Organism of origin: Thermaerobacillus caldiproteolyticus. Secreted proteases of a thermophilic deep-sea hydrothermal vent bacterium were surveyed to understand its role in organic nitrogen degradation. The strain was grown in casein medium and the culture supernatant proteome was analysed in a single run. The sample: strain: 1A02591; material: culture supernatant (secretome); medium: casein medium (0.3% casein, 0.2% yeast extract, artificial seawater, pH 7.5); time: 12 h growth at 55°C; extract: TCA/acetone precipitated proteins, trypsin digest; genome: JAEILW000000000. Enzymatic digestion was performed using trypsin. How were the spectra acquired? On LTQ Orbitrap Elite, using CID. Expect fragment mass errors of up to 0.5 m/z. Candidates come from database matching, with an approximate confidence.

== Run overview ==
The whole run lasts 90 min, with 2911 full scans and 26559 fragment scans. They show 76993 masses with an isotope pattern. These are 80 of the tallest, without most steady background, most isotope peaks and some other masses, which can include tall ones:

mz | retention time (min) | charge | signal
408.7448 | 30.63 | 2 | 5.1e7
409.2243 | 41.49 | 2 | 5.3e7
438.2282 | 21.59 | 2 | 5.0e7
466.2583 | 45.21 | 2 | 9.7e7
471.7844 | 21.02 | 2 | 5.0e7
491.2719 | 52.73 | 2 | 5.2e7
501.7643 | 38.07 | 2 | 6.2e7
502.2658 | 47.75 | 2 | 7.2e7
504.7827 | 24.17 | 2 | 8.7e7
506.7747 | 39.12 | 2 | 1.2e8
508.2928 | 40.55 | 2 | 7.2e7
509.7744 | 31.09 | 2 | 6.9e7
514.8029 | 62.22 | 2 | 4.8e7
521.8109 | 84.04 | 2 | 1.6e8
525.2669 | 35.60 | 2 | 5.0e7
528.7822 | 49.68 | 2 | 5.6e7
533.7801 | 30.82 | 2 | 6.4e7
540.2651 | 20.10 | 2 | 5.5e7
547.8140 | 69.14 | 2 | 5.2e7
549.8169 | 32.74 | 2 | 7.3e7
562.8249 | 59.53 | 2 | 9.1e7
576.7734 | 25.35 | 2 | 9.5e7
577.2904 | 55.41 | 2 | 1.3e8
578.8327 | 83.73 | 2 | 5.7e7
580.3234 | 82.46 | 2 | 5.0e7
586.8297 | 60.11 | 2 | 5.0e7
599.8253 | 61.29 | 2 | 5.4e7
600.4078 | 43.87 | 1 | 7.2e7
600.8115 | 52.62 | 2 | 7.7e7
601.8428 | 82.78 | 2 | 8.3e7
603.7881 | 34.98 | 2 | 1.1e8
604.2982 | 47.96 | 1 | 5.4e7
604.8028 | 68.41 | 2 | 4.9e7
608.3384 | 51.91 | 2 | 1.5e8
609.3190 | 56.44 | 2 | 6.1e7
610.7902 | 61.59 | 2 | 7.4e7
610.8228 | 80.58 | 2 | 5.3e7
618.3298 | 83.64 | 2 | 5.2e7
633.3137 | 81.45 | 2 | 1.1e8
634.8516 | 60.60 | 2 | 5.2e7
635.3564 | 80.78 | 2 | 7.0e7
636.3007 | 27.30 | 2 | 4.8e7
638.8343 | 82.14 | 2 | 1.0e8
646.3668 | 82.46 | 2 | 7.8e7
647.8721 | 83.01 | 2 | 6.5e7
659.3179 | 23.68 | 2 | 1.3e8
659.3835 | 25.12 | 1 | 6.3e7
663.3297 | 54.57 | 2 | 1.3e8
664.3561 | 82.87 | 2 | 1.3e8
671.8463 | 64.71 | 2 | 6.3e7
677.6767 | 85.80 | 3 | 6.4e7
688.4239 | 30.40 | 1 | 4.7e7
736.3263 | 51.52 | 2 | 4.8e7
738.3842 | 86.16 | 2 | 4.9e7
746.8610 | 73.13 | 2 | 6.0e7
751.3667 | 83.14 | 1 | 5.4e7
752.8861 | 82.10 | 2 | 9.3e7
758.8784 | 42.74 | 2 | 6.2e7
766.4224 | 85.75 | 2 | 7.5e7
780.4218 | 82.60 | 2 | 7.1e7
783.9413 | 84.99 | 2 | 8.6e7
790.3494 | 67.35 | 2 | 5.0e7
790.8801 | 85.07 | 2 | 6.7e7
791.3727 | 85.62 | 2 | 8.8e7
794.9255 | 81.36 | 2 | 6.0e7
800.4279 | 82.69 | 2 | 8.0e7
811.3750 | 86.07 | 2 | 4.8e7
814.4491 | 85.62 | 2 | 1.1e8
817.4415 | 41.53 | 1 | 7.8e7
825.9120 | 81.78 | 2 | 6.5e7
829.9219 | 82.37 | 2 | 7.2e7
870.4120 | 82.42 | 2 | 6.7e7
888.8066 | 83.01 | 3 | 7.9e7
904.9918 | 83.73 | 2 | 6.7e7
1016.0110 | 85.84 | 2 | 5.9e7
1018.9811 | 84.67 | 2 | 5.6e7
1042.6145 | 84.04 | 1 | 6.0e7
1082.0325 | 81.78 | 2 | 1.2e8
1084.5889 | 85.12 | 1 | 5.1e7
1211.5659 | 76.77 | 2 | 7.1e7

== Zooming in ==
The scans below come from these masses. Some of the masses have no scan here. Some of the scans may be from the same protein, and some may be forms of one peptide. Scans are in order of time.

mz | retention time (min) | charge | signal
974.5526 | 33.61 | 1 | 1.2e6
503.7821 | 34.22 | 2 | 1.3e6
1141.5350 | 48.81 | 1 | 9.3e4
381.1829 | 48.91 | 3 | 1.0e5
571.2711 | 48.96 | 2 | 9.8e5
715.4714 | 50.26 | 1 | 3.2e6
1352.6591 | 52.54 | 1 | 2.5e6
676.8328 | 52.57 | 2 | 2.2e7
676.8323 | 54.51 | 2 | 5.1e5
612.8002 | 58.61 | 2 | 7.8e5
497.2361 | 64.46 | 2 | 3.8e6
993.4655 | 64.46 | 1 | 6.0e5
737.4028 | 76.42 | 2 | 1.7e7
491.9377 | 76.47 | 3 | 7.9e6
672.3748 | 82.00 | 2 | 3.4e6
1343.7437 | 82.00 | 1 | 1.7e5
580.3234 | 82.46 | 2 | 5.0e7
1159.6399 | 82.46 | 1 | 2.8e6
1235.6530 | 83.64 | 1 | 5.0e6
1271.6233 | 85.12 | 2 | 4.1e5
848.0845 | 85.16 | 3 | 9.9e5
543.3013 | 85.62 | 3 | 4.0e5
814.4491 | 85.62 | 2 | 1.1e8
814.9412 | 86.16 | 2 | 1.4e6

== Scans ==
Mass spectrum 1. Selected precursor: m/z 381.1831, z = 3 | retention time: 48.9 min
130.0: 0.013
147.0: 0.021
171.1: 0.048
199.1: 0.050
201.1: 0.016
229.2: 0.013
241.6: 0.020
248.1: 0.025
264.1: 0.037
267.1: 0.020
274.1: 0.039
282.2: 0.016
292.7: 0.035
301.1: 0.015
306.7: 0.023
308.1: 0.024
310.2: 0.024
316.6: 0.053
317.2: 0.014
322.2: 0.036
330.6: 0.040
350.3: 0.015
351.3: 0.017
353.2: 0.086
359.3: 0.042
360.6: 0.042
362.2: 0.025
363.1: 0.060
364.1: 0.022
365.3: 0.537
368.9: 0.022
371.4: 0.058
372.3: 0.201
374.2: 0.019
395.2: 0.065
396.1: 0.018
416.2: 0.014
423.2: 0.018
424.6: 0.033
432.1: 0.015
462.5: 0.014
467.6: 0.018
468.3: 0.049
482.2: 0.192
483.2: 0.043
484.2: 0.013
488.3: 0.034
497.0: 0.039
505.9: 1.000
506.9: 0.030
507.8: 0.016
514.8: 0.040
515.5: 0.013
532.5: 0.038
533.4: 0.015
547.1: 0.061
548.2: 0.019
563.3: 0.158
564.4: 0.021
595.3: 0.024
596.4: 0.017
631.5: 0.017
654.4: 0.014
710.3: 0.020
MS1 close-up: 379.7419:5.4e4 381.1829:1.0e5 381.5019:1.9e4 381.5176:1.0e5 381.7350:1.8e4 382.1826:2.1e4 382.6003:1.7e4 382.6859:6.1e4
Putative peptide: MYHDISFTK
Est. probability: 99%
Annotated peaks:
130.0: 0.013 ?
147.0: 0.021 y1
171.1: 0.048 ?
199.1: 0.050 ?
201.1: 0.016 ?
229.2: 0.013 ?
241.6: 0.020 y4++
248.1: 0.025 y2
264.1: 0.037 ?
267.1: 0.020 a2
274.1: 0.039 b4++
282.2: 0.016 ?
292.7: 0.035 ?
301.1: 0.015 ?
306.7: 0.023 ?
308.1: 0.024 ?
310.2: 0.024 ?
316.6: 0.053 ?
317.2: 0.014 ?
322.2: 0.036 ?
330.6: 0.040 b5++
350.3: 0.015 ?
351.3: 0.017 ?
353.2: 0.086 ?
359.3: 0.042 ?
360.6: 0.042 ?
362.2: 0.025 ?
363.1: 0.060 ?
364.1: 0.022 ?
365.3: 0.537 b6-H2O++
368.9: 0.022 ?
371.4: 0.058 ?
372.3: 0.201 ?
374.2: 0.019 ?
395.2: 0.065 y3
396.1: 0.018 y3 iso1
416.2: 0.014 ?
423.2: 0.018 ?
424.6: 0.033 ?
432.1: 0.015 ?
462.5: 0.014 ?
467.6: 0.018 ?
468.3: 0.049 ?
482.2: 0.192 y4
483.2: 0.043 y4 iso1
484.2: 0.013 ?
488.3: 0.034 ?
497.0: 0.039 ?
505.9: 1.000 y8++
506.9: 0.030 ?
507.8: 0.016 ?
514.8: 0.040 ?
515.5: 0.013 ?
532.5: 0.038 ?
533.4: 0.015 ?
547.1: 0.061 b4
548.2: 0.019 b4 iso1
563.3: 0.158 ?
564.4: 0.021 ?
595.3: 0.024 y5
596.4: 0.017 ?
631.5: 0.017 ?
654.4: 0.014 ?
710.3: 0.020 ?

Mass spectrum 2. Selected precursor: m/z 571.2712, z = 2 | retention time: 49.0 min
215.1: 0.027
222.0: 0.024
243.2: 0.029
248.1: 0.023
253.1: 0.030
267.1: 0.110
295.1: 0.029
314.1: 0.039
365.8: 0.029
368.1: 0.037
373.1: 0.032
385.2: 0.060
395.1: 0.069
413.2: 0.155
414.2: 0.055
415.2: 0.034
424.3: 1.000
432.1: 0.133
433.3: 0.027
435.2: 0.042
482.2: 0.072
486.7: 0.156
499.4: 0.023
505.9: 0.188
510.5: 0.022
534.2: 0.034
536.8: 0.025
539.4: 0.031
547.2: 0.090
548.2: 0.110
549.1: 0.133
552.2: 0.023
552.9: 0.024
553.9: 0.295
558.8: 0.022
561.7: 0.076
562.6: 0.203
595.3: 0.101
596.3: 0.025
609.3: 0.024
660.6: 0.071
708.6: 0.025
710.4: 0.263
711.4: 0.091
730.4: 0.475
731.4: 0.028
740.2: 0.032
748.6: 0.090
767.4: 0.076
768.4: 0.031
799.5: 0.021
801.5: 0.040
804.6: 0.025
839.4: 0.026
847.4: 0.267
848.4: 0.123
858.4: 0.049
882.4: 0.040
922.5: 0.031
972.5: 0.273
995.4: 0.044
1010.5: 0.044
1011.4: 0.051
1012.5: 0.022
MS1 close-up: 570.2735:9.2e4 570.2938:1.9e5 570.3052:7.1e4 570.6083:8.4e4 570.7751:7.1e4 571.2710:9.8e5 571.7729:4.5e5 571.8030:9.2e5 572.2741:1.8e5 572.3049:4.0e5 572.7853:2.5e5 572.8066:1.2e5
Same neutral mass as scan 1, in a different charge state and at about the same time. The peaks in common include scan 1's b4, y2, y3, y4, y5 and y8++.
Putative peptide: MYHDISFTK
Est. probability: 99%
Annotated peaks:
215.1: 0.027 ?
222.0: 0.024 ?
243.2: 0.029 ?
248.1: 0.023 y2
253.1: 0.030 ?
267.1: 0.110 a2
295.1: 0.029 b2
314.1: 0.039 ?
365.8: 0.029 ?
368.1: 0.037 ?
373.1: 0.032 ?
385.2: 0.060 ?
395.1: 0.069 y3
413.2: 0.155 ?
414.2: 0.055 ?
415.2: 0.034 ?
424.3: 1.000 y7++
432.1: 0.133 b3
433.3: 0.027 b3 iso1
435.2: 0.042 ?
482.2: 0.072 y4
486.7: 0.156 ?
499.4: 0.023 ?
505.9: 0.188 y8++
510.5: 0.022 ?
534.2: 0.034 ?
536.8: 0.025 ?
539.4: 0.031 ?
547.2: 0.090 b4
548.2: 0.110 ?
549.1: 0.133 ?
552.2: 0.023 ?
552.9: 0.024 ?
553.9: 0.295 ?
558.8: 0.022 ?
561.7: 0.076 ?
562.6: 0.203 precursor-H2O++
595.3: 0.101 y5
596.3: 0.025 y5 iso1
609.3: 0.024 ?
660.6: 0.071 ?
708.6: 0.025 ?
710.4: 0.263 y6
711.4: 0.091 y6 iso1
730.4: 0.475 ?
731.4: 0.028 ?
740.2: 0.032 ?
748.6: 0.090 ?
767.4: 0.076 ?
768.4: 0.031 ?
799.5: 0.021 ?
801.5: 0.040 ?
804.6: 0.025 ?
839.4: 0.026 ?
847.4: 0.267 y7
848.4: 0.123 y7 iso1
858.4: 0.049 ?
882.4: 0.040 ?
922.5: 0.031 ?
972.5: 0.273 ?
995.4: 0.044 b8
1010.5: 0.044 y8
1011.4: 0.051 ?
1012.5: 0.022 ?

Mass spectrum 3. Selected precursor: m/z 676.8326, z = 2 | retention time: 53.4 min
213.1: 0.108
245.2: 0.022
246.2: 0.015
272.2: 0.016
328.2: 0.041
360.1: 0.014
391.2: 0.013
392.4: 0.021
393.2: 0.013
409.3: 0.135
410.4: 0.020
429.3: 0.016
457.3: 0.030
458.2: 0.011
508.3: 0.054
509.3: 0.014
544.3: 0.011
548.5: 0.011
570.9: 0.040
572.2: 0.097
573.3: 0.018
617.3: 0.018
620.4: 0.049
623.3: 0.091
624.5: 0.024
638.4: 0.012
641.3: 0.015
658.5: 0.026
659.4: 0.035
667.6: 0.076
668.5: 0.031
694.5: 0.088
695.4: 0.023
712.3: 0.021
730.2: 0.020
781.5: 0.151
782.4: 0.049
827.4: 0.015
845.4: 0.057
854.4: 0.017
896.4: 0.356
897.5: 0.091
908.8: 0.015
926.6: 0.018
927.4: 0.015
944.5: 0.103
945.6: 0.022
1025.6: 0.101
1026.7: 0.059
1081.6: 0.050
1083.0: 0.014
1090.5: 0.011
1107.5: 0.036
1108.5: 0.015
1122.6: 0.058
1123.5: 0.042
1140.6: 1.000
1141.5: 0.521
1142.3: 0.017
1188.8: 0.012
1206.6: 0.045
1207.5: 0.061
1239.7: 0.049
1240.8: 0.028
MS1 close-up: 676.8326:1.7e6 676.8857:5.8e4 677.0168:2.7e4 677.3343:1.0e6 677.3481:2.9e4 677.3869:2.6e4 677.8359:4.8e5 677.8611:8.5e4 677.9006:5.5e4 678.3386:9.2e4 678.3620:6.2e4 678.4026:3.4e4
Putative peptide: IVDEDSADVYVK
Est. probability: 99%
Annotated peaks:
213.1: 0.108 b2
245.2: 0.022 ?
246.2: 0.015 ?
272.2: 0.016 ?
328.2: 0.041 b3
360.1: 0.014 ?
391.2: 0.013 ?
392.4: 0.021 y3-NH3
393.2: 0.013 ?
409.3: 0.135 y3
410.4: 0.020 y3 iso1
429.3: 0.016 ?
457.3: 0.030 b4
458.2: 0.011 b4 iso1
508.3: 0.054 y4
509.3: 0.014 y4 iso1
544.3: 0.011 ?
548.5: 0.011 ?
570.9: 0.040 y10++
572.2: 0.097 b5
573.3: 0.018 b5 iso1
617.3: 0.018 ?
620.4: 0.049 y11++
623.3: 0.091 y5
624.5: 0.024 ?
638.4: 0.012 ?
641.3: 0.015 ?
658.5: 0.026 ?
659.4: 0.035 b6
667.6: 0.076 ?
668.5: 0.031 ?
694.5: 0.088 y6
695.4: 0.023 y6 iso1
712.3: 0.021 b7-H2O
730.2: 0.020 ?
781.5: 0.151 y7
782.4: 0.049 y7 iso1
827.4: 0.015 ?
845.4: 0.057 b8
854.4: 0.017 ?
896.4: 0.356 y8
897.5: 0.091 y8 iso1
908.8: 0.015 ?
926.6: 0.018 ?
927.4: 0.015 ?
944.5: 0.103 b9
945.6: 0.022 b9 iso1
1025.6: 0.101 y9
1026.7: 0.059 y9 iso1
1081.6: 0.050 ?
1083.0: 0.014 ?
1090.5: 0.011 ?
1107.5: 0.036 b10
1108.5: 0.015 b10 iso1
1122.6: 0.058 y10-H2O
1123.5: 0.042 ?
1140.6: 1.000 y10
1141.5: 0.521 y10 iso1
1142.3: 0.017 ?
1188.8: 0.012 ?
1206.6: 0.045 b11
1207.5: 0.061 ?
1239.7: 0.049 y11
1240.8: 0.028 y11 iso1

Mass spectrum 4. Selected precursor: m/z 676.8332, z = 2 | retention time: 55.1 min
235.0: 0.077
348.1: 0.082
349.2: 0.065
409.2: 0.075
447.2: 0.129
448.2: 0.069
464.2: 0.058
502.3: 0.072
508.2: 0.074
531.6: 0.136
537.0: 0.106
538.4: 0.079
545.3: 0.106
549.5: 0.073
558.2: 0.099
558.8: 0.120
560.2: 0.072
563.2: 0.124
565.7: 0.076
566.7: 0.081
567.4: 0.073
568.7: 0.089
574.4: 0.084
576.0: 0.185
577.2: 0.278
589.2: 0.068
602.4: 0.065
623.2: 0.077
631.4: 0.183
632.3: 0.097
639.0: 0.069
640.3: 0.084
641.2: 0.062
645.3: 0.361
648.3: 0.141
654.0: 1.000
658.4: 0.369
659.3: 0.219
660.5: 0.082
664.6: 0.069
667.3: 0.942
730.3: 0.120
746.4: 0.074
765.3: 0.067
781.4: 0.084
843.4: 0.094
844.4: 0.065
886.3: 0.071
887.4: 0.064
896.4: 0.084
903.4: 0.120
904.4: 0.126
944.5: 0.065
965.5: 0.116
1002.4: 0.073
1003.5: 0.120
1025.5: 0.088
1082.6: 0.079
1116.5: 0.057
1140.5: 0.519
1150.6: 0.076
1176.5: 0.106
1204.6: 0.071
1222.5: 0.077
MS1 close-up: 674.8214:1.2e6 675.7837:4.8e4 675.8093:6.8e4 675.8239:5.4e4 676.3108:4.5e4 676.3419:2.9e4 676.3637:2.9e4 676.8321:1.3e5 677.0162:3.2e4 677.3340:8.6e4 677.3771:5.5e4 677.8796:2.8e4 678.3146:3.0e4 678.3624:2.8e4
Same precursor as scan 3, but 2 min later. Recurring here: scan 3's b9, y3, y4, y5, y7, y8, y9 and y10.
Putative peptide: IVDEDSADVYVK
Est. probability: 90%
Annotated peaks:
235.0: 0.077 ?
348.1: 0.082 ?
349.2: 0.065 ?
409.2: 0.075 y3
447.2: 0.129 ?
448.2: 0.069 ?
464.2: 0.058 ?
502.3: 0.072 ?
508.2: 0.074 y4
531.6: 0.136 ?
537.0: 0.106 ?
538.4: 0.079 ?
545.3: 0.106 ?
549.5: 0.073 ?
558.2: 0.099 ?
558.8: 0.120 ?
560.2: 0.072 ?
563.2: 0.124 ?
565.7: 0.076 ?
566.7: 0.081 ?
567.4: 0.073 ?
568.7: 0.089 ?
574.4: 0.084 ?
576.0: 0.185 ?
577.2: 0.278 ?
589.2: 0.068 ?
602.4: 0.065 ?
623.2: 0.077 y5
631.4: 0.183 a6
632.3: 0.097 ?
639.0: 0.069 ?
640.3: 0.084 ?
641.2: 0.062 ?
645.3: 0.361 ?
648.3: 0.141 ?
654.0: 1.000 ?
658.4: 0.369 ?
659.3: 0.219 ?
660.5: 0.082 ?
664.6: 0.069 ?
667.3: 0.942 ?
730.3: 0.120 b7
746.4: 0.074 ?
765.3: 0.067 ?
781.4: 0.084 y7
843.4: 0.094 ?
844.4: 0.065 ?
886.3: 0.071 ?
887.4: 0.064 ?
896.4: 0.084 y8
903.4: 0.120 ?
904.4: 0.126 ?
944.5: 0.065 b9
965.5: 0.116 ?
1002.4: 0.073 ?
1003.5: 0.120 ?
1025.5: 0.088 y9
1082.6: 0.079 ?
1116.5: 0.057 ?
1140.5: 0.519 y10
1150.6: 0.076 ?
1176.5: 0.106 ?
1204.6: 0.071 ?
1222.5: 0.077 y11-NH3

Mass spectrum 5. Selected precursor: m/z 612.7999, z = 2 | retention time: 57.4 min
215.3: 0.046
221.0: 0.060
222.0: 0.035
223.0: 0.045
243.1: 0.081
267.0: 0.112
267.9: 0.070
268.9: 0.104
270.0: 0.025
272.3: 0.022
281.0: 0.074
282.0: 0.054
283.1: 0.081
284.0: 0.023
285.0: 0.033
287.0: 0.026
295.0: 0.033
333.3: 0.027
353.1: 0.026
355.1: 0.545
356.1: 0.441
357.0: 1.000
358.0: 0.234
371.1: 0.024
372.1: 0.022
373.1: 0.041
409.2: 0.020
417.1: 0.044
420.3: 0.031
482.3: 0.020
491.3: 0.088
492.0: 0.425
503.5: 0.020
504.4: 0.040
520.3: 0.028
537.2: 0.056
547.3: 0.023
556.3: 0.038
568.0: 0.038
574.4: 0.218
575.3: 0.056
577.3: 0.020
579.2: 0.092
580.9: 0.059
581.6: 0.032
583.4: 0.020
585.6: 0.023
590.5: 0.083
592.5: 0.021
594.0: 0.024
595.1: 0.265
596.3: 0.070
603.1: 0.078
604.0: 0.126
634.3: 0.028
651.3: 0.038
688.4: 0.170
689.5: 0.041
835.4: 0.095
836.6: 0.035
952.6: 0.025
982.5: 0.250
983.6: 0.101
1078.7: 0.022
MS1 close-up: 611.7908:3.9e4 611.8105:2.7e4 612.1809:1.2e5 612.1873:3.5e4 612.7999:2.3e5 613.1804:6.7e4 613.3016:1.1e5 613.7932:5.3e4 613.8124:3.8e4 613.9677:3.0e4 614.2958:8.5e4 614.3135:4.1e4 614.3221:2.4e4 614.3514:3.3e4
Putative peptide: LEFM[Oxidation]NPGSSVK
Est. probability: 99%
Annotated peaks:
215.3: 0.046 a2
221.0: 0.060 ?
222.0: 0.035 ?
223.0: 0.045 ?
243.1: 0.081 b2
267.0: 0.112 ?
267.9: 0.070 ?
268.9: 0.104 ?
270.0: 0.025 ?
272.3: 0.022 ?
281.0: 0.074 ?
282.0: 0.054 ?
283.1: 0.081 ?
284.0: 0.023 ?
285.0: 0.033 ?
287.0: 0.026 ?
295.0: 0.033 ?
333.3: 0.027 y3
353.1: 0.026 ?
355.1: 0.545 ?
356.1: 0.441 ?
357.0: 1.000 ?
358.0: 0.234 ?
371.1: 0.024 ?
372.1: 0.022 ?
373.1: 0.041 ?
409.2: 0.020 ?
417.1: 0.044 ?
420.3: 0.031 y4
482.3: 0.020 ?
491.3: 0.088 ?
492.0: 0.425 y9++
503.5: 0.020 ?
504.4: 0.040 ?
520.3: 0.028 ?
537.2: 0.056 b4
547.3: 0.023 ?
556.3: 0.038 ?
568.0: 0.038 ?
574.4: 0.218 y6
575.3: 0.056 y6 iso1
577.3: 0.020 ?
579.2: 0.092 ?
580.9: 0.059 ?
581.6: 0.032 ?
583.4: 0.020 ?
585.6: 0.023 ?
590.5: 0.083 ?
592.5: 0.021 ?
594.0: 0.024 ?
595.1: 0.265 ?
596.3: 0.070 ?
603.1: 0.078 ?
604.0: 0.126 precursor-H2O++
634.3: 0.028 b5-NH3
651.3: 0.038 b5
688.4: 0.170 y7
689.5: 0.041 y7 iso1
835.4: 0.095 y8
836.6: 0.035 y8 iso1
952.6: 0.025 ?
982.5: 0.250 y9
983.6: 0.101 y9 iso1
1078.7: 0.022 ?

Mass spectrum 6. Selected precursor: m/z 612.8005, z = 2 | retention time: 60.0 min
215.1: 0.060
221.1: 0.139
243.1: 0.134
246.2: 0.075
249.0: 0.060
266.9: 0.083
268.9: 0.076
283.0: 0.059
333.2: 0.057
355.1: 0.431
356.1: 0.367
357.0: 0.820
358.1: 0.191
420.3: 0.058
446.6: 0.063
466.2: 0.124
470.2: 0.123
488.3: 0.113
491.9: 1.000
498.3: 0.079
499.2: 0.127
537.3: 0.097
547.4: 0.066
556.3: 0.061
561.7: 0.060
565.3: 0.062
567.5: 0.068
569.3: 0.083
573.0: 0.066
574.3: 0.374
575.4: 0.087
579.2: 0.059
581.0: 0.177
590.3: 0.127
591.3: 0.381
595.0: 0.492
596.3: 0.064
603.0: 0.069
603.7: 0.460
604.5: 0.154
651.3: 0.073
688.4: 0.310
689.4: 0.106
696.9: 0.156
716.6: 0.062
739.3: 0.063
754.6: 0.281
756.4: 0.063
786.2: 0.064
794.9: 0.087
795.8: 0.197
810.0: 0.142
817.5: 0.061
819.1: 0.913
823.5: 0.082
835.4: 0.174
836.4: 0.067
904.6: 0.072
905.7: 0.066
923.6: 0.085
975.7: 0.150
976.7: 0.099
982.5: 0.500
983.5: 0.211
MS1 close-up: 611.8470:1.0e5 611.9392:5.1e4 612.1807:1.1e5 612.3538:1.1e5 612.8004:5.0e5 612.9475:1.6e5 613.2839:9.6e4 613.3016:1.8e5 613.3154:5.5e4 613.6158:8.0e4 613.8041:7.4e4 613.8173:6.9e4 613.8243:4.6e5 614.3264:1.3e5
Same precursor as scan 5, but 3 min later. Shared peaks include that scan's b5, y3, y4, y6, y7, y8, y9 and y9++.
Putative peptide: LEFM[Oxidation]NPGSSVK
Est. probability: 99%
Annotated peaks:
215.1: 0.060 a2
221.1: 0.139 ?
243.1: 0.134 b2
246.2: 0.075 y2
249.0: 0.060 ?
266.9: 0.083 ?
268.9: 0.076 ?
283.0: 0.059 ?
333.2: 0.057 y3
355.1: 0.431 ?
356.1: 0.367 ?
357.0: 0.820 ?
358.1: 0.191 ?
420.3: 0.058 y4
446.6: 0.063 ?
466.2: 0.124 ?
470.2: 0.123 ?
488.3: 0.113 ?
491.9: 1.000 y9++
498.3: 0.079 ?
499.2: 0.127 ?
537.3: 0.097 b4
547.4: 0.066 ?
556.3: 0.061 ?
561.7: 0.060 ?
565.3: 0.062 ?
567.5: 0.068 ?
569.3: 0.083 ?
573.0: 0.066 ?
574.3: 0.374 y6
575.4: 0.087 y6 iso1
579.2: 0.059 ?
581.0: 0.177 ?
590.3: 0.127 ?
591.3: 0.381 ?
595.0: 0.492 ?
596.3: 0.064 ?
603.0: 0.069 ?
603.7: 0.460 precursor-H2O++
604.5: 0.154 ?
651.3: 0.073 b5
688.4: 0.310 y7
689.4: 0.106 y7 iso1
696.9: 0.156 ?
716.6: 0.062 ?
739.3: 0.063 ?
754.6: 0.281 ?
756.4: 0.063 ?
786.2: 0.064 ?
794.9: 0.087 ?
795.8: 0.197 ?
810.0: 0.142 ?
817.5: 0.061 y8-H2O
819.1: 0.913 ?
823.5: 0.082 ?
835.4: 0.174 y8
836.4: 0.067 y8 iso1
904.6: 0.072 ?
905.7: 0.066 ?
923.6: 0.085 ?
975.7: 0.150 ?
976.7: 0.099 ?
982.5: 0.500 y9
983.5: 0.211 y9 iso1

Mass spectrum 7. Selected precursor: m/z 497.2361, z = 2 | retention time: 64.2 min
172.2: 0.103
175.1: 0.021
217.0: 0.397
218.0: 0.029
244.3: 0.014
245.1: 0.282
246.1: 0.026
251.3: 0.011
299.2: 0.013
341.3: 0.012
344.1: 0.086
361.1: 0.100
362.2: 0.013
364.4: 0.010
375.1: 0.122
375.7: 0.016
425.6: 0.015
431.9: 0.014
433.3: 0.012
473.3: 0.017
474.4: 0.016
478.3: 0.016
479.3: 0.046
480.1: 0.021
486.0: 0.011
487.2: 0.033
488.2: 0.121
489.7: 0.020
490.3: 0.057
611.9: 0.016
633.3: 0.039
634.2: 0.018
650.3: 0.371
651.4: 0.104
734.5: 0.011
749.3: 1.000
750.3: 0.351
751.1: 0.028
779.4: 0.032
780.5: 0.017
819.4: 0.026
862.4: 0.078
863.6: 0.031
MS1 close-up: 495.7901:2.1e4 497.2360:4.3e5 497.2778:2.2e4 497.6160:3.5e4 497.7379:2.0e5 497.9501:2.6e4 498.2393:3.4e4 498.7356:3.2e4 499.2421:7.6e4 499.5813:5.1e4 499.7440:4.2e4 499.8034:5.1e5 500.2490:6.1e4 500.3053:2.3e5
Putative peptide: MIVC[Carbamidomethyl]EWR
Est. probability: 99%
Annotated peaks:
172.2: 0.103 ?
175.1: 0.021 y1
217.0: 0.397 a2
218.0: 0.029 ?
244.3: 0.014 ?
245.1: 0.282 b2
246.1: 0.026 ?
251.3: 0.011 ?
299.2: 0.013 ?
341.3: 0.012 ?
344.1: 0.086 b3
361.1: 0.100 y2
362.2: 0.013 y2 iso1
364.4: 0.010 ?
375.1: 0.122 y5++
375.7: 0.016 ?
425.6: 0.015 ?
431.9: 0.014 ?
433.3: 0.012 ?
473.3: 0.017 ?
474.4: 0.016 ?
478.3: 0.016 ?
479.3: 0.046 ?
480.1: 0.021 ?
486.0: 0.011 ?
487.2: 0.033 ?
488.2: 0.121 precursor-H2O++
489.7: 0.020 ?
490.3: 0.057 y3
611.9: 0.016 ?
633.3: 0.039 ?
634.2: 0.018 ?
650.3: 0.371 y4
651.4: 0.104 y4 iso1
734.5: 0.011 ?
749.3: 1.000 y5
750.3: 0.351 y5 iso1
751.1: 0.028 ?
779.4: 0.032 ?
780.5: 0.017 ?
819.4: 0.026 b6
862.4: 0.078 y6
863.6: 0.031 y6 iso1

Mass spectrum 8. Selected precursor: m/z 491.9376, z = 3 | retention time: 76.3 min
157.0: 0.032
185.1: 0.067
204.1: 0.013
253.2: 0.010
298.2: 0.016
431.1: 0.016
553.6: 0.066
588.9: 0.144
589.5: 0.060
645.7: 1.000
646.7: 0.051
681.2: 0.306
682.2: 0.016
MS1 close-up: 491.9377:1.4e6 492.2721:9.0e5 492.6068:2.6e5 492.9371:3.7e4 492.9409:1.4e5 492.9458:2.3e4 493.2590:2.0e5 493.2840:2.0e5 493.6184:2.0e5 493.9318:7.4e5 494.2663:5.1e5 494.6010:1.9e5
Putative peptide: IALAMIEAAEKEGK
Est. probability: 90%
Annotated peaks:
157.0: 0.032 a2
185.1: 0.067 b2
204.1: 0.013 y2
253.2: 0.010 ?
298.2: 0.016 b3
431.1: 0.016 ?
553.6: 0.066 y10++
588.9: 0.144 y11++
589.5: 0.060 ?
645.7: 1.000 y12++
646.7: 0.051 ?
681.2: 0.306 y13++
682.2: 0.016 ?

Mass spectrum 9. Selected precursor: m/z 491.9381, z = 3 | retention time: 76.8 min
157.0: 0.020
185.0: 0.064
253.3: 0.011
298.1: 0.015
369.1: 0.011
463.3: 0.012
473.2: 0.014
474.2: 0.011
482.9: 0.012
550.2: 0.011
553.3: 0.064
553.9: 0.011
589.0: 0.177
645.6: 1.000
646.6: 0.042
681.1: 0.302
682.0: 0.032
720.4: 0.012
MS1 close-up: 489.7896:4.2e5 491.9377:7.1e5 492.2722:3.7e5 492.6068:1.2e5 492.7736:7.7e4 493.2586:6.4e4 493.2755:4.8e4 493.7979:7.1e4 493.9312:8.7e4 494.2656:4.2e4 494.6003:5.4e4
Same precursor as scan 8. Shared peaks include that scan's b2, y10++, y11++, y12++ and y13++.
Putative peptide: IALAMIEAAEKEGK
Est. probability: 90%
Annotated peaks:
157.0: 0.020 a2
185.0: 0.064 b2
253.3: 0.011 ?
298.1: 0.015 ?
369.1: 0.011 ?
463.3: 0.012 ?
473.2: 0.014 ?
474.2: 0.011 ?
482.9: 0.012 ?
550.2: 0.011 ?
553.3: 0.064 y10++
553.9: 0.011 ?
589.0: 0.177 y11++
645.6: 1.000 y12++
646.6: 0.042 ?
681.1: 0.302 y13++
682.0: 0.032 ?
720.4: 0.012 ?

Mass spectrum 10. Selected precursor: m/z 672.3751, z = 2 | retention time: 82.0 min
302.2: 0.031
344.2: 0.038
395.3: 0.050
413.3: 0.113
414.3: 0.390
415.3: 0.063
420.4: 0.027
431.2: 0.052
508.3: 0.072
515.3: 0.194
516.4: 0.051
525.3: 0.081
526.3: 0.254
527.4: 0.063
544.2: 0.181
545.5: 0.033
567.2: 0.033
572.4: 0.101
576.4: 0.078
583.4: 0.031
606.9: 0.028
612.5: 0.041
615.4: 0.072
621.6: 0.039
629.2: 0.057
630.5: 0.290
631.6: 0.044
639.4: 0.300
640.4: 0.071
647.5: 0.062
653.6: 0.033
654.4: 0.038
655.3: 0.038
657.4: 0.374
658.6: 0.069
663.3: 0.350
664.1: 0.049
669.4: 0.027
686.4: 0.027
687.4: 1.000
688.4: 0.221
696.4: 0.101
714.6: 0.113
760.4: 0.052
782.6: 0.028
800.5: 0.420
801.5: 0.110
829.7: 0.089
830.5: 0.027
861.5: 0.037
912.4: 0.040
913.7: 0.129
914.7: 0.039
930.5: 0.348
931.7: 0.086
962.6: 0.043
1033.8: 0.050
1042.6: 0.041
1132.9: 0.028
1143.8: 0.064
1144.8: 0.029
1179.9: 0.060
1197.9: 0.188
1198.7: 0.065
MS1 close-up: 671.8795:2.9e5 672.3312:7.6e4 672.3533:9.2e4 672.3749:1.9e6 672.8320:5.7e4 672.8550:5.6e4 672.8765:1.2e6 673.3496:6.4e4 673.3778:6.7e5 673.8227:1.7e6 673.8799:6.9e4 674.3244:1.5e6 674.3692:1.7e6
Putative peptide: SITELIGDTPAVK
Est. probability: 99%
Annotated peaks:
302.2: 0.031 b3
344.2: 0.038 ?
395.3: 0.050 ?
413.3: 0.113 b4-H2O
414.3: 0.390 y4
415.3: 0.063 y4 iso1
420.4: 0.027 ?
431.2: 0.052 b4
508.3: 0.072 ?
515.3: 0.194 y5
516.4: 0.051 ?
525.3: 0.081 ?
526.3: 0.254 b5-H2O
527.4: 0.063 b5-H2O iso1
544.2: 0.181 b5
545.5: 0.033 ?
567.2: 0.033 ?
572.4: 0.101 y11++
576.4: 0.078 ?
583.4: 0.031 ?
606.9: 0.028 ?
612.5: 0.041 y6-H2O
615.4: 0.072 ?
621.6: 0.039 ?
629.2: 0.057 ?
630.5: 0.290 y6
631.6: 0.044 y6 iso1
639.4: 0.300 b6-H2O
640.4: 0.071 b6-H2O iso1
647.5: 0.062 ?
653.6: 0.033 ?
654.4: 0.038 ?
655.3: 0.038 ?
657.4: 0.374 b6
658.6: 0.069 ?
663.3: 0.350 precursor-H2O++
664.1: 0.049 ?
669.4: 0.027 y7-H2O
686.4: 0.027 a7
687.4: 1.000 y7
688.4: 0.221 y7 iso1
696.4: 0.101 b7-H2O
714.6: 0.113 b7
760.4: 0.052 ?
782.6: 0.028 y8-H2O
800.5: 0.420 y8
801.5: 0.110 y8 iso1
829.7: 0.089 b8
830.5: 0.027 b8 iso1
861.5: 0.037 ?
912.4: 0.040 b9-H2O
913.7: 0.129 y9
914.7: 0.039 y9 iso1
930.5: 0.348 b9
931.7: 0.086 b9 iso1
962.6: 0.043 ?
1033.8: 0.050 ?
1042.6: 0.041 y10
1132.9: 0.028 ?
1143.8: 0.064 y11
1144.8: 0.029 y11 iso1
1179.9: 0.060 ?
1197.9: 0.188 b12
1198.7: 0.065 b12 iso1

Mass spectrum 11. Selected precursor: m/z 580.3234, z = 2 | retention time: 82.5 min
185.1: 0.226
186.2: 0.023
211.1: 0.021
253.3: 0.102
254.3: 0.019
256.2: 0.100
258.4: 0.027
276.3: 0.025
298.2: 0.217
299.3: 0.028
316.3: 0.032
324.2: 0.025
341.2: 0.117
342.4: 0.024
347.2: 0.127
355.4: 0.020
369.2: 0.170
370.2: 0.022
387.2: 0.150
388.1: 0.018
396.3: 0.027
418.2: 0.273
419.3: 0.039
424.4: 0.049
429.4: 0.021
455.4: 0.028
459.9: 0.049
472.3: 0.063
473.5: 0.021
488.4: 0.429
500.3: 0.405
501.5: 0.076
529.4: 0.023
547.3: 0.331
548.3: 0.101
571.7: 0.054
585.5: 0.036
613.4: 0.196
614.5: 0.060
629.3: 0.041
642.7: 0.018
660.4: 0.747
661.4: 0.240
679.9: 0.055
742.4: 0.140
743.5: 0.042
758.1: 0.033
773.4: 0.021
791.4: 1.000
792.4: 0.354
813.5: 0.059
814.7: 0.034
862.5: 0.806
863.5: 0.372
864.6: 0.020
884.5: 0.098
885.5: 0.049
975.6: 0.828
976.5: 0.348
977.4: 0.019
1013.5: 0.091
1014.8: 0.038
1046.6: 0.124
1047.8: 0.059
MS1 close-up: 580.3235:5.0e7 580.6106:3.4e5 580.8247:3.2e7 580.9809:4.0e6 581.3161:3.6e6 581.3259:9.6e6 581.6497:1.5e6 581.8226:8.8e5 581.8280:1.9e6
Compared with scan 8, this peptide measures about 314.16 Da lighter. Recurring here: scan 8's b2 and b3. Shifted by that mass, divided by the ion's charge: scan 8's y10++ to 396.3 (y7++ here), y12++ to 488.4 (y9++ here).
Putative peptide: IALAMIEAAEK
Est. probability: 99%
Annotated peaks:
185.1: 0.226 b2
186.2: 0.023 ?
211.1: 0.021 ?
253.3: 0.102 ?
254.3: 0.019 ?
256.2: 0.100 ?
258.4: 0.027 ?
276.3: 0.025 ?
298.2: 0.217 b3
299.3: 0.028 ?
316.3: 0.032 ?
324.2: 0.025 ?
341.2: 0.117 a4
342.4: 0.024 ?
347.2: 0.127 y3
355.4: 0.020 ?
369.2: 0.170 b4
370.2: 0.022 b4 iso1
387.2: 0.150 y7-H2O++
388.1: 0.018 ?
396.3: 0.027 y7++
418.2: 0.273 y4
419.3: 0.039 y4 iso1
424.4: 0.049 ?
429.4: 0.021 ?
455.4: 0.028 ?
459.9: 0.049 ?
472.3: 0.063 a5
473.5: 0.021 ?
488.4: 0.429 y9++
500.3: 0.405 b5
501.5: 0.076 b5 iso1
529.4: 0.023 y5-H2O
547.3: 0.331 y5
548.3: 0.101 y5 iso1
571.7: 0.054 ?
585.5: 0.036 a6
613.4: 0.196 b6
614.5: 0.060 b6 iso1
629.3: 0.041 ?
642.7: 0.018 ?
660.4: 0.747 y6
661.4: 0.240 y6 iso1
679.9: 0.055 ?
742.4: 0.140 b7
743.5: 0.042 b7 iso1
758.1: 0.033 ?
773.4: 0.021 y7-H2O
791.4: 1.000 y7
792.4: 0.354 y7 iso1
813.5: 0.059 b8
814.7: 0.034 ?
862.5: 0.806 y8
863.5: 0.372 y8 iso1
864.6: 0.020 ?
884.5: 0.098 b9
885.5: 0.049 b9 iso1
975.6: 0.828 y9
976.5: 0.348 y9 iso1
977.4: 0.019 ?
1013.5: 0.091 b10
1014.8: 0.038 ?
1046.6: 0.124 y10
1047.8: 0.059 y10 iso1

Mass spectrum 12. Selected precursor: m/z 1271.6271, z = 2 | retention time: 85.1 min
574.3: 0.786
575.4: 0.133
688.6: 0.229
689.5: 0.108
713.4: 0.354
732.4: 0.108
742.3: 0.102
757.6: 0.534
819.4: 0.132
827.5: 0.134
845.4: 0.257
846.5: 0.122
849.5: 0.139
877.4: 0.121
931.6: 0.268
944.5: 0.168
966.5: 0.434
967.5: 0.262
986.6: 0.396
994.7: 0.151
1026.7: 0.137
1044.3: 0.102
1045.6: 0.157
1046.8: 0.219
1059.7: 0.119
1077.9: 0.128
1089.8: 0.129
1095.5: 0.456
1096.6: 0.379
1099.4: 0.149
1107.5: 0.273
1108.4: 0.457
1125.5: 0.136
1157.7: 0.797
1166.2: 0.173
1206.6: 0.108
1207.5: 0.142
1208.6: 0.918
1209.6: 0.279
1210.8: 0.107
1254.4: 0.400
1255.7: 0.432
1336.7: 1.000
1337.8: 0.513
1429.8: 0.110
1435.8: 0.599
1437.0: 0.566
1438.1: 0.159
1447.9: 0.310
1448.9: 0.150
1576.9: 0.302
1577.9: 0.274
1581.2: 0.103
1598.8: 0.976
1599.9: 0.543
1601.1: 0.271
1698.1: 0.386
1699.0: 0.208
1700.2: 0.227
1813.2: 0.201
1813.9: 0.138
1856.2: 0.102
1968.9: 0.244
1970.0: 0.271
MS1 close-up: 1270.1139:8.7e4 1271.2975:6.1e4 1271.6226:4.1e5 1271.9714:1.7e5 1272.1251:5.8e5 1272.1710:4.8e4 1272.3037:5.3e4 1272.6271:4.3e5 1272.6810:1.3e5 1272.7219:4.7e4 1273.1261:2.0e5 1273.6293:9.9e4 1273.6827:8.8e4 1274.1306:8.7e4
Compared with scan 4, this peptide measures about 1189.59 Da heavier. Shared peaks include that scan's b9. Shifted by that mass: scan 4's y3 to 1598.8 (y14 here), y4 to 1698.1 (y15 here).
Putative peptide: IVDEDSADVYVKLEFMNPGSSVK
Est. probability: 99%
Annotated peaks:
574.3: 0.786 y6
575.4: 0.133 y6 iso1
688.6: 0.229 y7
689.5: 0.108 y7 iso1
713.4: 0.354 ?
732.4: 0.108 ?
742.3: 0.102 ?
757.6: 0.534 ?
819.4: 0.132 y8
827.5: 0.134 b8-H2O
845.4: 0.257 b8
846.5: 0.122 b8 iso1
849.5: 0.139 y15++
877.4: 0.121 ?
931.6: 0.268 ?
944.5: 0.168 b9
966.5: 0.434 y9
967.5: 0.262 y9 iso1
986.6: 0.396 ?
994.7: 0.151 ?
1026.7: 0.137 ?
1044.3: 0.102 ?
1045.6: 0.157 ?
1046.8: 0.219 ?
1059.7: 0.119 ?
1077.9: 0.128 ?
1089.8: 0.129 ?
1095.5: 0.456 y10
1096.6: 0.379 y10 iso1
1099.4: 0.149 ?
1107.5: 0.273 b10
1108.4: 0.457 y20++
1125.5: 0.136 ?
1157.7: 0.797 ?
1166.2: 0.173 ?
1206.6: 0.108 b11
1207.5: 0.142 ?
1208.6: 0.918 y11
1209.6: 0.279 y11 iso1
1210.8: 0.107 ?
1254.4: 0.400 ?
1255.7: 0.432 ?
1336.7: 1.000 y12
1337.8: 0.513 y12 iso1
1429.8: 0.110 b13-H2O
1435.8: 0.599 y13
1437.0: 0.566 y13 iso1
1438.1: 0.159 ?
1447.9: 0.310 ?
1448.9: 0.150 ?
1576.9: 0.302 b14
1577.9: 0.274 b14 iso1
1581.2: 0.103 ?
1598.8: 0.976 y14
1599.9: 0.543 y14 iso1
1601.1: 0.271 ?
1698.1: 0.386 y15
1699.0: 0.208 y15 iso1
1700.2: 0.227 ?
1813.2: 0.201 ?
1813.9: 0.138 ?
1856.2: 0.102 ?
1968.9: 0.244 b17
1970.0: 0.271 b17 iso1

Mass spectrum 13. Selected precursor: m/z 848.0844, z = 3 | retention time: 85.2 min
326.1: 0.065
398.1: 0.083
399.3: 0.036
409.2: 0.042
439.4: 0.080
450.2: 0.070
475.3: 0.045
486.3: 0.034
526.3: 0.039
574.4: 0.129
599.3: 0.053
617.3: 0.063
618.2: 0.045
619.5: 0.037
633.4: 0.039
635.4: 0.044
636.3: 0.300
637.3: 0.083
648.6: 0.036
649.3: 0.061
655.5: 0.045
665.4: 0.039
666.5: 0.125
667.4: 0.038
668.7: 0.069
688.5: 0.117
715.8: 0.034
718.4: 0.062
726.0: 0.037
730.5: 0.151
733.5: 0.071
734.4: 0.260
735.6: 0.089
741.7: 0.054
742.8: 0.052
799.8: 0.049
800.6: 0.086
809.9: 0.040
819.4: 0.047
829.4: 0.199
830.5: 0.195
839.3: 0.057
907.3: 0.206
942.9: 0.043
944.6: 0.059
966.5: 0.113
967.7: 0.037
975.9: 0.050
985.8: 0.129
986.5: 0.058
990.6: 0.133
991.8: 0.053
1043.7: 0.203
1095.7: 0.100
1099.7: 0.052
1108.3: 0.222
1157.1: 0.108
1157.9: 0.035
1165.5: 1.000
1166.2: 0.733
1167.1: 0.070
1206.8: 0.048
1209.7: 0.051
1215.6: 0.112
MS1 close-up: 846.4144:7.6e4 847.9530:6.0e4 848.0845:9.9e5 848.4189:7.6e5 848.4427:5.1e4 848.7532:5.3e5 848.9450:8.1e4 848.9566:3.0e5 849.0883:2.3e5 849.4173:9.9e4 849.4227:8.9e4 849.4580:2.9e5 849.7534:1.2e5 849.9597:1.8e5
The same neutral mass as scan 12, in a different charge state and at about the same time. Recurring here: scan 12's b9, y6, y7, y9, y10 and y20++.
Putative peptide: IVDEDSADVYVKLEFMNPGSSVK
Est. probability: 99%
Annotated peaks:
326.1: 0.065 ?
398.1: 0.083 ?
399.3: 0.036 ?
409.2: 0.042 ?
439.4: 0.080 b4-H2O
450.2: 0.070 ?
475.3: 0.045 ?
486.3: 0.034 ?
526.3: 0.039 ?
574.4: 0.129 y6
599.3: 0.053 ?
617.3: 0.063 ?
618.2: 0.045 ?
619.5: 0.037 ?
633.4: 0.039 ?
635.4: 0.044 ?
636.3: 0.300 ?
637.3: 0.083 ?
648.6: 0.036 ?
649.3: 0.061 ?
655.5: 0.045 ?
665.4: 0.039 ?
666.5: 0.125 ?
667.4: 0.038 ?
668.7: 0.069 ?
688.5: 0.117 y7
715.8: 0.034 ?
718.4: 0.062 y13++
726.0: 0.037 ?
730.5: 0.151 b7
733.5: 0.071 ?
734.4: 0.260 ?
735.6: 0.089 ?
741.7: 0.054 ?
742.8: 0.052 ?
799.8: 0.049 ?
800.6: 0.086 ?
809.9: 0.040 ?
819.4: 0.047 ?
829.4: 0.199 ?
830.5: 0.195 ?
839.3: 0.057 ?
907.3: 0.206 y16++
942.9: 0.043 ?
944.6: 0.059 b9
966.5: 0.113 y9
967.7: 0.037 y9 iso1
975.9: 0.050 ?
985.8: 0.129 ?
986.5: 0.058 ?
990.6: 0.133 ?
991.8: 0.053 ?
1043.7: 0.203 y19++
1095.7: 0.100 y10
1099.7: 0.052 ?
1108.3: 0.222 y20++
1157.1: 0.108 ?
1157.9: 0.035 ?
1165.5: 1.000 y21++
1166.2: 0.733 ?
1167.1: 0.070 ?
1206.8: 0.048 ?
1209.7: 0.051 ?
1215.6: 0.112 ?

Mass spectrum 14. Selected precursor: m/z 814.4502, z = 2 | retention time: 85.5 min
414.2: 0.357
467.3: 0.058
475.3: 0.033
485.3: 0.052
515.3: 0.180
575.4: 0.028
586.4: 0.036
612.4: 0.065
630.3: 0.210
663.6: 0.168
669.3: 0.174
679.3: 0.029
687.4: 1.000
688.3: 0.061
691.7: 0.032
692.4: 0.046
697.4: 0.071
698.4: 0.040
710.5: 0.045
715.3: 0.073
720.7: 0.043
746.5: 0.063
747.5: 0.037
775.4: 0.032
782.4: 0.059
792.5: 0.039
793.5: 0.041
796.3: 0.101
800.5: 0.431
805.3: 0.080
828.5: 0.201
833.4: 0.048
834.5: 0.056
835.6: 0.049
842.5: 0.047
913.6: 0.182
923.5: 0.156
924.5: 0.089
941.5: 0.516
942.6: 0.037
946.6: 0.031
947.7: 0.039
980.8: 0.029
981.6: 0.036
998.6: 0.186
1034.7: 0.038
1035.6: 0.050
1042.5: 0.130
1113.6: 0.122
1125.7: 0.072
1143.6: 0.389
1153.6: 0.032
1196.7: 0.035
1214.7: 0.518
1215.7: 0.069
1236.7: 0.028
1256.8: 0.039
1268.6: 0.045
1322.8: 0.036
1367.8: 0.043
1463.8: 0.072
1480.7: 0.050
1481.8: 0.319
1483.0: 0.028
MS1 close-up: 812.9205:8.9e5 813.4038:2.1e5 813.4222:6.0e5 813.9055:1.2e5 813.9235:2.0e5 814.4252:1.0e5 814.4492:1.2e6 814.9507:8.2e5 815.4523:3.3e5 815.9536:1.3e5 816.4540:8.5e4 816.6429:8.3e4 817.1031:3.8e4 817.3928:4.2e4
Relative to scan 10, this peptide measures about 284.15 Da heavier. The peaks in common include scan 10's y4, y5, y6, y7, y8, y9, y10 and y11. Shifted by that mass: scan 10's b3 to 586.4 (b6 here), b4 to 715.3 (b7 here), b5 to 828.5 (b8 here), b6 to 941.5 (b9 here), b7 to 998.6 (b10 here).
Putative peptide: AVNSITELIGDTPAVK
Est. probability: 99%
Annotated peaks:
414.2: 0.357 y4
467.3: 0.058 b5-H2O
475.3: 0.033 ?
485.3: 0.052 b5
515.3: 0.180 y5
575.4: 0.028 ?
586.4: 0.036 b6
612.4: 0.065 y6-H2O
630.3: 0.210 y6
663.6: 0.168 y13-H2O++
669.3: 0.174 y7-H2O
679.3: 0.029 ?
687.4: 1.000 y7
688.3: 0.061 y7 iso1
691.7: 0.032 ?
692.4: 0.046 ?
697.4: 0.071 b7-H2O
698.4: 0.040 ?
710.5: 0.045 ?
715.3: 0.073 b7
720.7: 0.043 ?
746.5: 0.063 ?
747.5: 0.037 ?
775.4: 0.032 ?
782.4: 0.059 y8-H2O
792.5: 0.039 ?
793.5: 0.041 ?
796.3: 0.101 ?
800.5: 0.431 y8
805.3: 0.080 ?
828.5: 0.201 b8
833.4: 0.048 ?
834.5: 0.056 ?
835.6: 0.049 ?
842.5: 0.047 ?
913.6: 0.182 y9
923.5: 0.156 b9-H2O
924.5: 0.089 ?
941.5: 0.516 b9
942.6: 0.037 b9 iso1
946.6: 0.031 ?
947.7: 0.039 ?
980.8: 0.029 ?
981.6: 0.036 ?
998.6: 0.186 b10
1034.7: 0.038 ?
1035.6: 0.050 ?
1042.5: 0.130 y10
1113.6: 0.122 b11
1125.7: 0.072 ?
1143.6: 0.389 y11
1153.6: 0.032 ?
1196.7: 0.035 b12-H2O
1214.7: 0.518 b12
1215.7: 0.069 b12 iso1
1236.7: 0.028 ?
1256.8: 0.039 y12
1268.6: 0.045 ?
1322.8: 0.036 ?
1367.8: 0.043 ?
1463.8: 0.072 b15-H2O
1480.7: 0.050 ?
1481.8: 0.319 b15
1483.0: 0.028 b15 iso1

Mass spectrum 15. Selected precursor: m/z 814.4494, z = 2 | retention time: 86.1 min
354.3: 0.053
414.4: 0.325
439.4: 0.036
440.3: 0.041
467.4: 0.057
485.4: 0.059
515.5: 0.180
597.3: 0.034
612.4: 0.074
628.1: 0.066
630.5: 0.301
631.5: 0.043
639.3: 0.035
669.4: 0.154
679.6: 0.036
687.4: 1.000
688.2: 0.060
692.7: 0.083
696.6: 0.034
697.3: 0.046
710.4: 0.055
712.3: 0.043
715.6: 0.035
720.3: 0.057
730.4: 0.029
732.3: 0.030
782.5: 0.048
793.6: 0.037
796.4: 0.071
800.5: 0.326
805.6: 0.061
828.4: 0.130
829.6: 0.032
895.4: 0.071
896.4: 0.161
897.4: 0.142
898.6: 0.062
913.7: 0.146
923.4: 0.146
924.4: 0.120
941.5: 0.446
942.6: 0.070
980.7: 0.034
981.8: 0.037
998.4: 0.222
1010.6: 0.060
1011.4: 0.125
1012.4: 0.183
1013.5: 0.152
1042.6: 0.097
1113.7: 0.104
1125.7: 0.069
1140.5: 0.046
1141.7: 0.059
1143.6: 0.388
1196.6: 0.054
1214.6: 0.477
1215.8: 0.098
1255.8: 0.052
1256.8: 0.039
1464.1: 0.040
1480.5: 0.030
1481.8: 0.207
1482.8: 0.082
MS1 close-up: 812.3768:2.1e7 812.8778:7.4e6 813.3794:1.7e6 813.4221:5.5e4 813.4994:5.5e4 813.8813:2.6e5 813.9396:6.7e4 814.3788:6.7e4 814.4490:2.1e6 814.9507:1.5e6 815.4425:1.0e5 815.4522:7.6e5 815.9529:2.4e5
The same precursor as scan 14. The peaks in common include that scan's y4, y5, y6, y7, y8, y9, y10 and y11.
Putative peptide: AVNSITELIGDTPAVK
Est. probability: 99%
Annotated peaks:
354.3: 0.053 b4-H2O
414.4: 0.325 y4
439.4: 0.036 ?
440.3: 0.041 ?
467.4: 0.057 b5-H2O
485.4: 0.059 b5
515.5: 0.180 y5
597.3: 0.034 ?
612.4: 0.074 y6-H2O
628.1: 0.066 ?
630.5: 0.301 y6
631.5: 0.043 y6 iso1
639.3: 0.035 ?
669.4: 0.154 y7-H2O
679.6: 0.036 ?
687.4: 1.000 y7
688.2: 0.060 y7 iso1
692.7: 0.083 ?
696.6: 0.034 ?
697.3: 0.046 b7-H2O
710.4: 0.055 ?
712.3: 0.043 ?
715.6: 0.035 b7
720.3: 0.057 ?
730.4: 0.029 ?
732.3: 0.030 ?
782.5: 0.048 y8-H2O
793.6: 0.037 ?
796.4: 0.071 ?
800.5: 0.326 y8
805.6: 0.061 precursor-H2O++
828.4: 0.130 b8
829.6: 0.032 ?
895.4: 0.071 ?
896.4: 0.161 y9-NH3
897.4: 0.142 ?
898.6: 0.062 ?
913.7: 0.146 y9
923.4: 0.146 b9-H2O
924.4: 0.120 ?
941.5: 0.446 b9
942.6: 0.070 b9 iso1
980.7: 0.034 b10-H2O
981.8: 0.037 ?
998.4: 0.222 b10
1010.6: 0.060 ?
1011.4: 0.125 ?
1012.4: 0.183 ?
1013.5: 0.152 ?
1042.6: 0.097 y10
1113.7: 0.104 b11
1125.7: 0.069 y11-H2O
1140.5: 0.046 ?
1141.7: 0.059 ?
1143.6: 0.388 y11
1196.6: 0.054 b12-H2O
1214.6: 0.477 b12
1215.8: 0.098 b12 iso1
1255.8: 0.052 ?
1256.8: 0.039 ?
1464.1: 0.040 ?
1480.5: 0.030 ?
1481.8: 0.207 b15
1482.8: 0.082 b15 iso1

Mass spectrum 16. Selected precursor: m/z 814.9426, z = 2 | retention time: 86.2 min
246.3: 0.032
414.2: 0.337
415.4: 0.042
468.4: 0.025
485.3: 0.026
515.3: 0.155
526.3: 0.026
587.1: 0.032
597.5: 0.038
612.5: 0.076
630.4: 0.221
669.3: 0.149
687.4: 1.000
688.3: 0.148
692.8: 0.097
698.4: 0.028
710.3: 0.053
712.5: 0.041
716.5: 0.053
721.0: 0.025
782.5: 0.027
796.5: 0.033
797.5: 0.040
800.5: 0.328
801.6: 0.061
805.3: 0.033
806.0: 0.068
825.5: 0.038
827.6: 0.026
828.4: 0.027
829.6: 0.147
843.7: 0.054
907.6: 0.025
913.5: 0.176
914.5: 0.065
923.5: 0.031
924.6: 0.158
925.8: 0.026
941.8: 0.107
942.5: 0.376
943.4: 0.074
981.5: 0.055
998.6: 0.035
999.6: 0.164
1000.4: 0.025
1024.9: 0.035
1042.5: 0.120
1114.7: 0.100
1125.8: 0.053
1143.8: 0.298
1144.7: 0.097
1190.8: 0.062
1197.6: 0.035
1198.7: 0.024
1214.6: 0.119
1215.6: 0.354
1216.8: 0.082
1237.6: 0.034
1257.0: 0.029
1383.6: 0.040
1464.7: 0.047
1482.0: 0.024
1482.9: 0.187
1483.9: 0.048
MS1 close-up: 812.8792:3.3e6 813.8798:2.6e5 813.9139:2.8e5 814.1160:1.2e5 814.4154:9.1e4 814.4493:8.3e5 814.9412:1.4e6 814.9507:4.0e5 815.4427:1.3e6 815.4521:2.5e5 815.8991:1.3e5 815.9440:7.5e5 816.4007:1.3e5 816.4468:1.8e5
Against scan 14, this peptide measures about 0.98 Da heavier. Recurring here: that scan's y4, y5, y6, y7, y8, y9, y10 and y11.
Putative peptide: AVN[Deamidated]SITELIGDTPAVK
Est. probability: 95%
Annotated peaks:
246.3: 0.032 y2
414.2: 0.337 y4
415.4: 0.042 ?
468.4: 0.025 b5-H2O
485.3: 0.026 ?
515.3: 0.155 y5
526.3: 0.026 ?
587.1: 0.032 ?
597.5: 0.038 ?
612.5: 0.076 ?
630.4: 0.221 y6
669.3: 0.149 y7-H2O
687.4: 1.000 y7
688.3: 0.148 ?
692.8: 0.097 ?
698.4: 0.028 b7-H2O
710.3: 0.053 ?
712.5: 0.041 ?
716.5: 0.053 ?
721.0: 0.025 ?
782.5: 0.027 y8-H2O
796.5: 0.033 ?
797.5: 0.040 ?
800.5: 0.328 y8
801.6: 0.061 y8 iso1
805.3: 0.033 ?
806.0: 0.068 precursor-H2O++
825.5: 0.038 ?
827.6: 0.026 ?
828.4: 0.027 ?
829.6: 0.147 b8
843.7: 0.054 ?
907.6: 0.025 ?
913.5: 0.176 y9
914.5: 0.065 ?
923.5: 0.031 ?
924.6: 0.158 b9-H2O
925.8: 0.026 b9-H2O iso1
941.8: 0.107 ?
942.5: 0.376 b9
943.4: 0.074 b9 iso1
981.5: 0.055 b10-H2O
998.6: 0.035 ?
999.6: 0.164 b10
1000.4: 0.025 b10 iso1
1024.9: 0.035 ?
1042.5: 0.120 y10
1114.7: 0.100 b11
1125.8: 0.053 ?
1143.8: 0.298 y11
1144.7: 0.097 y11 iso1
1190.8: 0.062 ?
1197.6: 0.035 b12-H2O
1198.7: 0.024 ?
1214.6: 0.119 ?
1215.6: 0.354 b12
1216.8: 0.082 b12 iso1
1237.6: 0.034 ?
1257.0: 0.029 ?
1383.6: 0.040 b14
1464.7: 0.047 b15-H2O
1482.0: 0.024 ?
1482.9: 0.187 b15
1483.9: 0.048 b15 iso1

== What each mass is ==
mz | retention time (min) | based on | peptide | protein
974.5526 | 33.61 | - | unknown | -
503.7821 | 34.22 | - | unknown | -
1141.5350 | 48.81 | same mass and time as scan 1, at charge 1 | MYHDISFTK | Uncharacterized protein (A0A7V9Z5F9)
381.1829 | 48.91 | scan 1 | MYHDISFTK | Uncharacterized protein (A0A7V9Z5F9)
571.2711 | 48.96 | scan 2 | MYHDISFTK | Uncharacterized protein (A0A7V9Z5F9)
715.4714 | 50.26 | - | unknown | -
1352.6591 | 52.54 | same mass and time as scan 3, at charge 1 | IVDEDSADVYVK | Cysteine synthase (A0A7W0BZF2)
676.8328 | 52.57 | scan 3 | IVDEDSADVYVK | Cysteine synthase (A0A7W0BZF2)
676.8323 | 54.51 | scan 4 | IVDEDSADVYVK | Cysteine synthase (A0A7W0BZF2)
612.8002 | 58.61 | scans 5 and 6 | LEFM[Oxidation]NPGSSVK | Cysteine synthase (A0A7W0BZF2)
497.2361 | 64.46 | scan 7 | MIVC[Carbamidomethyl]EWR | Uncharacterized protein (A0A7V9Z5F9)
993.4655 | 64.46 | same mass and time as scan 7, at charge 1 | MIVC[Carbamidomethyl]EWR | Uncharacterized protein (A0A7V9Z5F9)
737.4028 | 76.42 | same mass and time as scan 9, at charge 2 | IALAMIEAAEKEGK | Cysteine synthase (A0A7W0BZF2)
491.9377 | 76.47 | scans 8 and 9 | IALAMIEAAEKEGK | Cysteine synthase (A0A7W0BZF2)
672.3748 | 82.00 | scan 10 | SITELIGDTPAVK | Cysteine synthase (A0A7W0BZF2)
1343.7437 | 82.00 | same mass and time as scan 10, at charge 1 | SITELIGDTPAVK | Cysteine synthase (A0A7W0BZF2)
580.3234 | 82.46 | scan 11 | IALAMIEAAEK | Cysteine synthase (A0A7W0BZF2)
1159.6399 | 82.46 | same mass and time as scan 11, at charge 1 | IALAMIEAAEK | Cysteine synthase (A0A7W0BZF2)
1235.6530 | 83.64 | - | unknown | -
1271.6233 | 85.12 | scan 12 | IVDEDSADVYVKLEFMNPGSSVK | Cysteine synthase (A0A7W0BZF2)
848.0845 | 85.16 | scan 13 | IVDEDSADVYVKLEFMNPGSSVK | Cysteine synthase (A0A7W0BZF2)
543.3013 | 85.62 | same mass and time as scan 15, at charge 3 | AVNSITELIGDTPAVK | Cysteine synthase (A0A7W0BZF2)
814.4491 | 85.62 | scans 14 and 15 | AVNSITELIGDTPAVK | Cysteine synthase (A0A7W0BZF2)
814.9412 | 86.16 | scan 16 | AVN[Deamidated]SITELIGDTPAVK | Cysteine synthase (A0A7W0BZF2)

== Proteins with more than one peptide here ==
- Scans 1, 2 and 7: 2 peptides of Uncharacterized protein (HNR31_001154, A0A7V9Z5F9, Thermaerobacillus caldiproteolyticus). These scans cover residues 1-7 and 59-67 of its 75 residues.
- Scans 3, 4, 5, 6, 8, 9, 10, 11, 12, 13, 14, 15 and 16: 7 peptides of Cysteine synthase (HNR31_003544, A0A7W0BZF2, Thermaerobacillus caldiproteolyticus). These scans cover residues 4-19, 23-45 and 48-61 of its 308 residues.